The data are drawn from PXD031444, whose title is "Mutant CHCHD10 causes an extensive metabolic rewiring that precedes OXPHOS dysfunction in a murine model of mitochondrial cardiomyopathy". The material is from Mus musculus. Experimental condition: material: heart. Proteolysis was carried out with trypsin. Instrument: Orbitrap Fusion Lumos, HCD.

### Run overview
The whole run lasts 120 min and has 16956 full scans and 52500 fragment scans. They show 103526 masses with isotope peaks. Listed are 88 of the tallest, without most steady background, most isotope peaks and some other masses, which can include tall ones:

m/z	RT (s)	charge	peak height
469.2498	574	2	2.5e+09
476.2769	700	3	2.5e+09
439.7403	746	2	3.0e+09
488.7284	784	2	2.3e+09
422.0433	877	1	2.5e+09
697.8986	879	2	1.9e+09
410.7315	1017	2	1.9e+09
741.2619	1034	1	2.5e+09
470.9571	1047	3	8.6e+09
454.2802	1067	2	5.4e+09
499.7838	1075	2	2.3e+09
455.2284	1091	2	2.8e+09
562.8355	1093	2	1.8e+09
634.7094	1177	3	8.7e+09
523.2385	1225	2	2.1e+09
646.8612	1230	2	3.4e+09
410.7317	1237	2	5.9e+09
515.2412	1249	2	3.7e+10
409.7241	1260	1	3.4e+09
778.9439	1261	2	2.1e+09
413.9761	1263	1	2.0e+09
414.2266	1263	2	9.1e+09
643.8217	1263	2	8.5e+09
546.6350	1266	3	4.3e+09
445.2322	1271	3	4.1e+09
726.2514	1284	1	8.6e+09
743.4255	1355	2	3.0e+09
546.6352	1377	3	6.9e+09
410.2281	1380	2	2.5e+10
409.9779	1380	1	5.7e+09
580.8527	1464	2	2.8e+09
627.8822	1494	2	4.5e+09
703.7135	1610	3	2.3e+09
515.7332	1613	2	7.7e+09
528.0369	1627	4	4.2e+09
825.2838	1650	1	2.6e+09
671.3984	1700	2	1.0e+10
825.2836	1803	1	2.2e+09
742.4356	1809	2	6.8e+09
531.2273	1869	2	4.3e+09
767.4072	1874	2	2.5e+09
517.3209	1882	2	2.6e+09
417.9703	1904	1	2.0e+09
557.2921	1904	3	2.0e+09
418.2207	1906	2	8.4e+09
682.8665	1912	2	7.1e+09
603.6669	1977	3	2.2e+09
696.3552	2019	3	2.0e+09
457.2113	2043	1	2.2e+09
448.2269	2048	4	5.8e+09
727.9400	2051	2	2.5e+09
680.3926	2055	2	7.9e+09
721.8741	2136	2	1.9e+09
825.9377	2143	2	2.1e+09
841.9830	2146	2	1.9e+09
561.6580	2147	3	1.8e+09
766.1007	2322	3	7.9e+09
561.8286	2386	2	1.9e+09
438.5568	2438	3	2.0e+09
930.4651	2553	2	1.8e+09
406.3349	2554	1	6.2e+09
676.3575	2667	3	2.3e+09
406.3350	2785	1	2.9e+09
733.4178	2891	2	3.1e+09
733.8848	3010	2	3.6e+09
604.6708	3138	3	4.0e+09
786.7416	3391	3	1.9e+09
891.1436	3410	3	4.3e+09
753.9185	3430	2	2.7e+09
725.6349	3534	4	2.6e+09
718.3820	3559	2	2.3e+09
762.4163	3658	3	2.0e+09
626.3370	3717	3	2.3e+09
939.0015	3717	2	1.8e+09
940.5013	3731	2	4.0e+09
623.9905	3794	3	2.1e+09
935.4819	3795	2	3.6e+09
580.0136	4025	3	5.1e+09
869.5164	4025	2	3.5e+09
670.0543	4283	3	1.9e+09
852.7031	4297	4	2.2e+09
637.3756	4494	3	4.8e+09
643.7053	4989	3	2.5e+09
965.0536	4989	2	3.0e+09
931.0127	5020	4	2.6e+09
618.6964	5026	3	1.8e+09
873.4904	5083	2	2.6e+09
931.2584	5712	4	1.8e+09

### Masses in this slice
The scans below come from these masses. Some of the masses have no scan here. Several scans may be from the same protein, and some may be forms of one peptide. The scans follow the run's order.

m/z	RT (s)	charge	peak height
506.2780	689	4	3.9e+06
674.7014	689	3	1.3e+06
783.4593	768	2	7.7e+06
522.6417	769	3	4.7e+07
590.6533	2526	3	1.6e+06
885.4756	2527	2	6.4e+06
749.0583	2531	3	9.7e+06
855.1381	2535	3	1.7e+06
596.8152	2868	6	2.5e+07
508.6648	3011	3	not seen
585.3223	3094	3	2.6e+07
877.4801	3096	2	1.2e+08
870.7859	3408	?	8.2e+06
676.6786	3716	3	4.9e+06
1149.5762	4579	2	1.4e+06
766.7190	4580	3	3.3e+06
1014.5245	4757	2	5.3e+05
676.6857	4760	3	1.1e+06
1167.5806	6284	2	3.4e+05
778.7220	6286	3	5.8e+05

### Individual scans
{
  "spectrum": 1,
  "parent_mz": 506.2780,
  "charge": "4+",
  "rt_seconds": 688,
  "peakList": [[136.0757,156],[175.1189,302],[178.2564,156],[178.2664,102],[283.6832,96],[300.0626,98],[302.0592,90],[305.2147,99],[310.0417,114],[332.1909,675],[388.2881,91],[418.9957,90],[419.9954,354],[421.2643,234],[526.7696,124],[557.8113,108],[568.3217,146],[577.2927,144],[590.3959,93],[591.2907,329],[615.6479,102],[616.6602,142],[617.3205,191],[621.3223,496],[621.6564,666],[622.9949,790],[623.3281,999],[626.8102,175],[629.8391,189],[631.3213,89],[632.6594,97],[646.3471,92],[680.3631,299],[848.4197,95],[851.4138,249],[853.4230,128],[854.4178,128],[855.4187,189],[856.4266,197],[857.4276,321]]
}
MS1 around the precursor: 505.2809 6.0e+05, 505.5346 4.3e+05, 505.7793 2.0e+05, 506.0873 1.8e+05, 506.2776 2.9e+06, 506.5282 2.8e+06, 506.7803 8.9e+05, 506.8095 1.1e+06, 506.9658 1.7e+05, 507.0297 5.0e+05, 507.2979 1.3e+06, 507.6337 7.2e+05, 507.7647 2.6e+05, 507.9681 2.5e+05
Best match: [TMTpro]-RSDTGSSGEAYK[TMTpro]R
Conf.: 0.99
Protein: Presenilin-associated rhomboid-like protein, mitochondrial (Parl, Q5XJY4)
Annotated peaks: 136.0757 (immonium Y); 175.1189 (y1); 305.2147 (whole tag); 332.1909 (b3++); 421.2643 (y4++); 526.7696 (b8++); 557.8113 (y7++); 590.3959 (y2-NH3); 591.2907 (b9++); 616.6602 (b12+++); 621.3223 (y9-NH3++); 626.8102 (b10++); 629.8391 (y9++); 646.3471 (b3-NH3); 680.3631 (y10++)

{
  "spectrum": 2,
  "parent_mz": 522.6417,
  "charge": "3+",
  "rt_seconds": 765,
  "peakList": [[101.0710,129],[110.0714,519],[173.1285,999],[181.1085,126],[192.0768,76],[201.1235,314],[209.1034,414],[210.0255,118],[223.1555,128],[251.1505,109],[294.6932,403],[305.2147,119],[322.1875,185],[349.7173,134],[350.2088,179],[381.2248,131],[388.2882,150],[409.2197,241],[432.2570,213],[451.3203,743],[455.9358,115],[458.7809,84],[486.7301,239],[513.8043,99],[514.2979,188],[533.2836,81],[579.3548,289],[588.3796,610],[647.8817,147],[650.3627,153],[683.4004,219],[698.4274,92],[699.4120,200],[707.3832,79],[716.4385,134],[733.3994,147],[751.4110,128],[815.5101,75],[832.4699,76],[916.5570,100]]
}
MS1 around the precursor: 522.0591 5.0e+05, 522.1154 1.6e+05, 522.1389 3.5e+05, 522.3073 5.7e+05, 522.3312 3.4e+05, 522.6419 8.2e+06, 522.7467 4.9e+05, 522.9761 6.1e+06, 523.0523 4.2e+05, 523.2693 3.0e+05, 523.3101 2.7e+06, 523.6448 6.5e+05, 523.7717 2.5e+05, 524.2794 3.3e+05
Best match: TVAHIQTVQHK[TMTpro]
Conf.: 0.99
Protein: Long-chain specific acyl-CoA dehydrogenase, mitochondrial (Acadl, P51174)
Annotated peaks: 101.0710 (immonium Q); 110.0714 (immonium H); 173.1285 (a2); 181.1085 (int AH-CO); 201.1235 (b2); 209.1034 (int AH); 223.1555 (int HI-CO); 251.1505 (int HI); 294.6932 (y2++); 305.2147 (whole tag); 322.1875 (int AHI); 350.2088 (y3-NH3++); 381.2248 (a4); 409.2197 (b4); 432.2570 (y8+++); 451.3203 (y1); 455.9358 (y9+++); 458.7809 (y5++); 513.8043 (y6-H2O++); 514.2979 (y6-NH3++); 579.3548 (y7++); 588.3796 (y2); 647.8817 (y8++); 650.3627 (b6); 683.4004 (y9++); 698.4274 (y3-H2O); 699.4120 (y3-NH3); 716.4385 (y3); 733.3994 (b7-H2O); 751.4110 (b7); 815.5101 (y4); 832.4699 (b8-H2O); 916.5570 (y5)

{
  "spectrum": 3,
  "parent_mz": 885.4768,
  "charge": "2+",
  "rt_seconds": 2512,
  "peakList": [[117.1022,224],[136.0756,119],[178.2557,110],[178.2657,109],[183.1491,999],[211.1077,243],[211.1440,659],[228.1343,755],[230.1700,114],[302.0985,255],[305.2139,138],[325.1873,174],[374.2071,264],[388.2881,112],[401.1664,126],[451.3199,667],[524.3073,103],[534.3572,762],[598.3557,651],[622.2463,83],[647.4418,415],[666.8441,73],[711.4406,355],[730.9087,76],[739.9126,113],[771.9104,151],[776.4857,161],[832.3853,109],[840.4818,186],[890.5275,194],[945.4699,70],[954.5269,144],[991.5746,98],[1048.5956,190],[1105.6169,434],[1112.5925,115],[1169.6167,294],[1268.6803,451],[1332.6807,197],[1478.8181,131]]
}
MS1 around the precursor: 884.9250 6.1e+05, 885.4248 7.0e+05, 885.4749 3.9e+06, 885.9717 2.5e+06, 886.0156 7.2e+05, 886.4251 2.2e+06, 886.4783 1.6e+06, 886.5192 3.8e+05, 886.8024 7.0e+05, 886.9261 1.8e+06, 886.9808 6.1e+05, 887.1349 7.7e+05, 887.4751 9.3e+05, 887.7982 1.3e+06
Best match: VQPIYGGTNEIM[Oxidation]K[TMTpro]
Conf.: 0.99
Protein: Long-chain specific acyl-CoA dehydrogenase, mitochondrial (Acadl, P51174)
Annotated peaks: 136.0756 (immonium Y); 211.1077 (b2-NH3); 228.1343 (b2); 305.2139 (whole tag); 325.1873 (b3); 374.2071 (int PIY); 451.3199 (y1); 534.3572 (y2-CH4SO); 598.3557 (y2); 647.4418 (y3-CH4SO); 666.8441 (y9++); 711.4406 (y3); 739.9126 (y11-CH4SO++); 771.9104 (y11++); 776.4857 (y4-CH4SO); 840.4818 (y4); 890.5275 (y5-CH4SO); 954.5269 (y5); 991.5746 (y6-CH4SO); 1048.5956 (y7-CH4SO); 1105.6169 (y8-CH4SO); 1112.5925 (y7); 1169.6167 (y8); 1268.6803 (y9-CH4SO); 1332.6807 (y9); 1478.8181 (y11-CH4SO)

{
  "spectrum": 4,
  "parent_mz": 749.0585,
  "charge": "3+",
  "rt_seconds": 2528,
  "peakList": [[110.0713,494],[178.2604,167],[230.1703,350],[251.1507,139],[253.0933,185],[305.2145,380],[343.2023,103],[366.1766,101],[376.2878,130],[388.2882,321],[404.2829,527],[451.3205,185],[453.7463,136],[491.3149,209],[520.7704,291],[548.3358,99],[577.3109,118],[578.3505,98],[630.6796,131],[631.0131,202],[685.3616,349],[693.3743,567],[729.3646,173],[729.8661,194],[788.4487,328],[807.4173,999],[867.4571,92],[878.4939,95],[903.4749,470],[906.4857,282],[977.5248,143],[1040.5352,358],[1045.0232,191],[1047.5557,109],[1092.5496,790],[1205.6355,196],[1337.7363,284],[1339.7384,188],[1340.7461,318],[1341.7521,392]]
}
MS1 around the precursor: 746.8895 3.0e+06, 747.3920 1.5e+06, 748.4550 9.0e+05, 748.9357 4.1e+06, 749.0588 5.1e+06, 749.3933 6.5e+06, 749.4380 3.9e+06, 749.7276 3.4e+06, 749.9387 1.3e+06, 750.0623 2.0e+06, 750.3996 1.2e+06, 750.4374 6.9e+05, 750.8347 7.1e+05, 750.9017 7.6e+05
Best match: [TMTpro]-VSSDNVADLHDK[TMTpro]YSS
Conf.: 0.99
Protein: Proteasome subunit beta type-5 (Psmb5, O55234)
Annotated peaks: 110.0713 (immonium H); 251.1507 (int LH); 253.0933 (int HD); 305.2145 (whole tag); 366.1766 (int DLH); 376.2878 (a1); 404.2829 (b1); 491.3149 (b2); 520.7704 (y6++); 548.3358 (int DK[TMTpro]); 577.3109 (y7++); 578.3505 (b3); 693.3743 (b4); 729.3646 (b11++); 729.8661 (b11++ M+1); 788.4487 (y4); 807.4173 (b5); 878.4939 (a6); 903.4749 (y5); 906.4857 (b6); 977.5248 (b7); 1040.5352 (y6); 1092.5496 (b8); 1205.6355 (b9)

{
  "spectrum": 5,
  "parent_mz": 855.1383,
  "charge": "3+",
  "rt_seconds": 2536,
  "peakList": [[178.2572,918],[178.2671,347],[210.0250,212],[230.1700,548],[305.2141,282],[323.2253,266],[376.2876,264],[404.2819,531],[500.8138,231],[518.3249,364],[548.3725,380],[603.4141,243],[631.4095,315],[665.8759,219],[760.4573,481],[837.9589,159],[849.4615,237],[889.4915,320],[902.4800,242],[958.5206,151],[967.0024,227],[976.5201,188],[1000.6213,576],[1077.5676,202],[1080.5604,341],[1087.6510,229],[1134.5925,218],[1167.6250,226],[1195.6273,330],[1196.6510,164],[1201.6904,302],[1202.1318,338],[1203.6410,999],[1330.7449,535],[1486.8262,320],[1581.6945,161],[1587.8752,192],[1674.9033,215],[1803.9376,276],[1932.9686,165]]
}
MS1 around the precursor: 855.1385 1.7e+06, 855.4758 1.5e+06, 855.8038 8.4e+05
Best match: [TMTpro]-VNLEESTGVENSPAGARPK[TMTpro]
Conf.: 0.99
Protein: Sec1 family domain-containing protein 1 (Scfd1, Q8BRF7)
Annotated peaks: 305.2141 (whole tag); 376.2876 (a1); 404.2819 (b1); 500.8138 (y7++); 518.3249 (b2); 548.3725 (y2); 603.4141 (a3); 631.4095 (b3); 665.8759 (y10++); 760.4573 (b4); 837.9589 (y14++); 849.4615 (prec-NH3+++); 889.4915 (b5); 902.4800 (y15++); 958.5206 (b6-H2O); 967.0024 (y16++); 976.5201 (b6); 1000.6213 (y7); 1077.5676 (b7); 1080.5604 (y18++); 1087.6510 (y8); 1134.5925 (b8); 1201.6904 (y9); 1330.7449 (y10); 1486.8262 (y12); 1587.8752 (y13); 1674.9033 (y14); 1803.9376 (y15); 1932.9686 (y16)

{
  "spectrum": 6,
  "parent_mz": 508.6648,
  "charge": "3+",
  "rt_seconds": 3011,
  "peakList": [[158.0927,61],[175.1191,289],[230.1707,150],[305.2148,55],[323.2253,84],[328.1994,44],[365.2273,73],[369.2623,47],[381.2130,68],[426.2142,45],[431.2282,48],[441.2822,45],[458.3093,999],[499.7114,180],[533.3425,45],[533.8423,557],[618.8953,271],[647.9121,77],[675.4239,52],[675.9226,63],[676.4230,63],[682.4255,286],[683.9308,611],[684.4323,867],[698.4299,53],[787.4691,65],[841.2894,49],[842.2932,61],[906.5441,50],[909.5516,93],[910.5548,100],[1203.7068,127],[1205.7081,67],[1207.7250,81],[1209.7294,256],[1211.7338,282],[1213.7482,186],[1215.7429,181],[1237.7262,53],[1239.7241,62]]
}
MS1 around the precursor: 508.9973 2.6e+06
Best match: [TMTpro]-K[TMTpro]LTDIGIR
Conf.: 0.99
Protein: a variant or close relative of Long-chain specific acyl-CoA dehydrogenase, mitochondrial (Acadl, P51174)
Annotated peaks: 158.0927 (y1-NH3); 175.1191 (y1); 305.2148 (whole tag); 328.1994 (y3-NH3); 369.2623 (b1++); 441.2822 (y4-NH3); 458.3093 (y4); 533.8423 (b4++); 618.8953 (b6++); 787.4691 (y7)

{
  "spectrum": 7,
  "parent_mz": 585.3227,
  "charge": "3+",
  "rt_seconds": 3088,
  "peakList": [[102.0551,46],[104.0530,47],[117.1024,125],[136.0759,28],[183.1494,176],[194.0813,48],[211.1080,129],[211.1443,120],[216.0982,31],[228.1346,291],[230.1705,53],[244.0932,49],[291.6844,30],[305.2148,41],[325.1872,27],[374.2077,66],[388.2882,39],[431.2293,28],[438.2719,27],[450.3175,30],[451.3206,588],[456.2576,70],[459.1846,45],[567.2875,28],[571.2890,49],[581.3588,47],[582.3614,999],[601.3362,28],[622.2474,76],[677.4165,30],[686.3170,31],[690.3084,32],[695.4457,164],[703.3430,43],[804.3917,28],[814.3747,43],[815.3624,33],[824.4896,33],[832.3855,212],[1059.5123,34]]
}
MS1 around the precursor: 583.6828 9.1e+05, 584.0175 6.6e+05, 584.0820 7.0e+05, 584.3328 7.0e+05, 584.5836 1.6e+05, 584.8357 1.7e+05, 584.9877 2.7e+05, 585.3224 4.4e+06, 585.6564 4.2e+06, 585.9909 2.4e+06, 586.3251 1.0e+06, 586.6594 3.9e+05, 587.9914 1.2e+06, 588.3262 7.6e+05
Relative to scan 3, the neutral mass is about 15.99 Da lighter. Shared peaks include that scan's b2, b3 and y1. Shifted by that mass: scan 3's y2 to 582.3614, y3 to 695.4457, y4 to 824.4896.
Best match: VQPIYGGTNEIMK[TMTpro]
Conf.: 0.99
Protein: Long-chain specific acyl-CoA dehydrogenase, mitochondrial (Acadl, P51174)
Annotated peaks: 102.0551 (immonium E); 104.0530 (immonium M); 136.0759 (immonium Y); 183.1494 (int PI-CO); 211.1080 (b2-NH3); 211.1443 (int PI); 216.0982 (int TN); 228.1346 (b2); 244.0932 (int NE); 291.6844 (y2++); 305.2148 (whole tag); 325.1872 (b3); 374.2077 (int PIY); 431.2293 (int PIYG); 438.2719 (b4); 451.3206 (y1); 582.3614 (y2); 601.3362 (b5); 695.4457 (y3); 824.4896 (y4); 1059.5123 (b10)

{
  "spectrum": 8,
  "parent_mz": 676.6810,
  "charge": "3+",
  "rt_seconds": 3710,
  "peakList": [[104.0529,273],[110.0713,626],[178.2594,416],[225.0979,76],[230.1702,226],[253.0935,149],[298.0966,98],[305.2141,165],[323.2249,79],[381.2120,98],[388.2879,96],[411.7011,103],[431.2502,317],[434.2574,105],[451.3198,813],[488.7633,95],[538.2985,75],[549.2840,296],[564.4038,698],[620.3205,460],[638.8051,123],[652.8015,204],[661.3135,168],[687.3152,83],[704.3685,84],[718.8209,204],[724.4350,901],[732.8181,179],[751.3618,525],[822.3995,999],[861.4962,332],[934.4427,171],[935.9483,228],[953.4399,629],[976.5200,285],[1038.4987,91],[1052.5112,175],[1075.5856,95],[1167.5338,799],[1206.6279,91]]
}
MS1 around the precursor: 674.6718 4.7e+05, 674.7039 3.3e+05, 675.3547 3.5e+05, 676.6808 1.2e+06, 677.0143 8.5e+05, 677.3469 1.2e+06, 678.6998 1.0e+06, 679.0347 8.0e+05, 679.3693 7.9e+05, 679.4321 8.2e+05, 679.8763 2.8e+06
Best match: [TMTpro]-EDAMAMVDHC[Carbamidomethyl]LK[TMTpro]
Conf.: 0.99
Protein: Matrin-3 (Matr3, Q8K310)
Annotated peaks: 104.0529 (immonium M); 110.0713 (immonium H); 225.0979 (int DH-CO); 253.0935 (int DH); 298.0966 (int HC[Carbamidomethyl]); 305.2141 (whole tag); 431.2502 (y4++); 434.2574 (b1); 451.3198 (y1); 488.7633 (y5++); 538.2985 (y6++); 549.2840 (b2); 564.4038 (y2); 620.3205 (b3); 652.8015 (b9++); 724.4350 (y3); 732.8181 (b10++); 751.3618 (b4); 822.3995 (b5); 861.4962 (y4); 953.4399 (b6); 976.5200 (y5); 1052.5112 (b7); 1075.5856 (y6); 1167.5338 (b8); 1206.6279 (y7)

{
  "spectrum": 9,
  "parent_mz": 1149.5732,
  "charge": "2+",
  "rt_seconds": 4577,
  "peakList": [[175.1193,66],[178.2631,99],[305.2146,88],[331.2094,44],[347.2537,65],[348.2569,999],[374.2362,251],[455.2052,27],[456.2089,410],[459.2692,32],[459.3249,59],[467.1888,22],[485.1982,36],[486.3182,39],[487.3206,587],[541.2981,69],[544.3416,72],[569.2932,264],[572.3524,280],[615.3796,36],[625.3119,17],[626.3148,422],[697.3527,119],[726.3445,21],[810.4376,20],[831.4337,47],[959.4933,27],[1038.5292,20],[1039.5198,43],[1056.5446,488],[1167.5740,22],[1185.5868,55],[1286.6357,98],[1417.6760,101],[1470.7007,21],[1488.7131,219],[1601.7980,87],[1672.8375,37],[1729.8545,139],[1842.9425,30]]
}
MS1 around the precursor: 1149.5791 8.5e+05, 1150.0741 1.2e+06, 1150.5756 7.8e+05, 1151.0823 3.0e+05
Best match: [TMTpro]-C[Trioxidation]IGAIAMTEPGAGSDLQGVR
Conf.: 0.90
Protein: Long-chain specific acyl-CoA dehydrogenase, mitochondrial (Acadl, P51174)
Annotated peaks: 175.1193 (y1); 305.2146 (whole tag); 331.2094 (y3); 456.2089 (b1); 459.2692 (y4); 485.1982 (int PGAGSD); 541.2981 (a2); 569.2932 (b2); 572.3524 (y5); 626.3148 (b3); 697.3527 (b4); 810.4376 (b5); 831.4337 (y8); 959.4933 (y10); 1038.5292 (y11-H2O); 1039.5198 (y11-NH3); 1056.5446 (y11); 1167.5740 (y12-H2O); 1185.5868 (y12); 1286.6357 (y13); 1417.6760 (y14); 1470.7007 (y15-H2O); 1488.7131 (y15); 1601.7980 (y16); 1672.8375 (y17); 1729.8545 (y18); 1842.9425 (y19)

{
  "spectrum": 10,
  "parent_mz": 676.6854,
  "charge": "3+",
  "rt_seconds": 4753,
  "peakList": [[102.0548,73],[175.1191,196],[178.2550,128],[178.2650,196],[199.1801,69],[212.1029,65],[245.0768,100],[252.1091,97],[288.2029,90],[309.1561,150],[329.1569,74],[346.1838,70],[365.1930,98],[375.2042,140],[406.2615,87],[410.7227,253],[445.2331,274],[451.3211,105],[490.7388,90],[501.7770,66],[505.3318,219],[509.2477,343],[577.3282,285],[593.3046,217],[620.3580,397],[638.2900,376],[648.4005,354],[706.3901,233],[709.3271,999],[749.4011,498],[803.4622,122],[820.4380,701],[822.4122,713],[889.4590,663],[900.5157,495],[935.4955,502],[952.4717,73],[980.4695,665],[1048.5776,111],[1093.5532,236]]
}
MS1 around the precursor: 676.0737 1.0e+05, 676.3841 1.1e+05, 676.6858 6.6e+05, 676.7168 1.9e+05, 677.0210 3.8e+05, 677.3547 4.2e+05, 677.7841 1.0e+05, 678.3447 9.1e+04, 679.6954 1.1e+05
Best match: [TMTpro]-TVDEAC[Carbamidomethyl]LLLAEYNGR
Conf.: 0.99
Protein: Regulation of nuclear pre-mRNA domain-containing protein 1B (Rprd1b, Q9CSU0)
Annotated peaks: 102.0548 (immonium E); 175.1191 (y1); 245.0768 (int DE); 329.1569 (y3-NH3); 346.1838 (y3); 406.2615 (b1); 505.3318 (b2); 509.2477 (y4); 620.3580 (b3); 638.2900 (y5); 709.3271 (y6); 749.4011 (b4); 820.4380 (b5); 822.4122 (y7); 935.4955 (y8); 952.4717 (a6); 980.4695 (b6); 1048.5776 (y9); 1093.5532 (b7)

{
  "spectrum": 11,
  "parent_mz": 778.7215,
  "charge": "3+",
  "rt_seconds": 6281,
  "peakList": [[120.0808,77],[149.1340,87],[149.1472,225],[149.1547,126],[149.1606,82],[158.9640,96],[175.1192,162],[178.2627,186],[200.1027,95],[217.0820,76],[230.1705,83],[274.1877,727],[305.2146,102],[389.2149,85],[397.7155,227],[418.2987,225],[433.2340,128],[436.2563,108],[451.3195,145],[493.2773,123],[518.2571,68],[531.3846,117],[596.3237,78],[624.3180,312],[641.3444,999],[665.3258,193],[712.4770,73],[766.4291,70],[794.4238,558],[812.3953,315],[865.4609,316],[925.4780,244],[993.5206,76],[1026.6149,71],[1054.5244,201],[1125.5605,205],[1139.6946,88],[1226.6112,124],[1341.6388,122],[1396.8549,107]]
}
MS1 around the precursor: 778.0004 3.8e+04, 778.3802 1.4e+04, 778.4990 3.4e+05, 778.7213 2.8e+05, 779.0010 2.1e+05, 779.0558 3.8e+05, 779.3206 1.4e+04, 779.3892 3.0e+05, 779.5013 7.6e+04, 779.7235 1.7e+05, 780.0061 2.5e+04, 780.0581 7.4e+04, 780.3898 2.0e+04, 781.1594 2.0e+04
Best match: [TMTpro]-MGMK[Acetyl]AQDTAELFFEDVR
Conf.: 0.90
Protein: Long-chain specific acyl-CoA dehydrogenase, mitochondrial (Acadl, P51174)
Annotated peaks: 120.0808 (immonium F); 175.1192 (y1); 200.1027 (int AQ); 217.0820 (int DT); 274.1877 (y2); 305.2146 (whole tag); 389.2149 (y3); 397.7155 (b4++); 433.2340 (b5++); 436.2563 (b1); 493.2773 (b2); 518.2571 (y4); 596.3237 (a3); 624.3180 (b3); 665.3258 (y5); 766.4291 (a4); 794.4238 (b4); 812.3953 (y6); 865.4609 (b5); 925.4780 (y7); 993.5206 (b6); 1054.5244 (y8); 1125.5605 (y9); 1226.6112 (y10); 1341.6388 (y11)

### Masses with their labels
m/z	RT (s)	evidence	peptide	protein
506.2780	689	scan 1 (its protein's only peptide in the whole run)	[TMTpro]-RSDTGSSGEAYK[TMTpro]R	Parl (rests on one peptide)
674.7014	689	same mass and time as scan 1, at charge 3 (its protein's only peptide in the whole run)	[TMTpro]-RSDTGSSGEAYK[TMTpro]R	Parl (rests on one peptide)
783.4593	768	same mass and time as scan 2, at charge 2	TVAHIQTVQHK[TMTpro]	Acadl
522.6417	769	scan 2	TVAHIQTVQHK[TMTpro]	Acadl
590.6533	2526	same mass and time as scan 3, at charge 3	VQPIYGGTNEIM[Oxidation]K[TMTpro]	Acadl
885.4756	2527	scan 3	VQPIYGGTNEIM[Oxidation]K[TMTpro]	Acadl
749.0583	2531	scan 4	[TMTpro]-VSSDNVADLHDK[TMTpro]YSS	Psmb5
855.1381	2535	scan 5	[TMTpro]-VNLEESTGVENSPAGARPK[TMTpro]	Scfd1
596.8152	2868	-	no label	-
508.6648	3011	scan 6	[TMTpro]-K[TMTpro]LTDIGIR	a variant or close relative of Acadl
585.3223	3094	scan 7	VQPIYGGTNEIMK[TMTpro]	Acadl
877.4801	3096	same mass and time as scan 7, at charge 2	VQPIYGGTNEIMK[TMTpro]	Acadl
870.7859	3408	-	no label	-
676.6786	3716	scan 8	[TMTpro]-EDAMAMVDHC[Carbamidomethyl]LK[TMTpro]	Matr3
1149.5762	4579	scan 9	[TMTpro]-C[Trioxidation]IGAIAMTEPGAGSDLQGVR	Acadl
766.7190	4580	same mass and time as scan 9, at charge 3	[TMTpro]-C[Trioxidation]IGAIAMTEPGAGSDLQGVR	Acadl
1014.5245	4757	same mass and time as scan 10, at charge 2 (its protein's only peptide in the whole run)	[TMTpro]-TVDEAC[Carbamidomethyl]LLLAEYNGR	Rprd1b (rests on one peptide)
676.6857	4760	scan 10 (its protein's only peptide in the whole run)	[TMTpro]-TVDEAC[Carbamidomethyl]LLLAEYNGR	Rprd1b (rests on one peptide)
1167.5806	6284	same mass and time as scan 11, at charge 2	[TMTpro]-MGMK[Acetyl]AQDTAELFFEDVR	Acadl
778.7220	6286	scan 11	[TMTpro]-MGMK[Acetyl]AQDTAELFFEDVR	Acadl

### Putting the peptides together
- Scans 2, 3, 6, 7, 9 and 11: 5 peptides of Long-chain specific acyl-CoA dehydrogenase, mitochondrial (Acadl, P51174) or of its close relatives.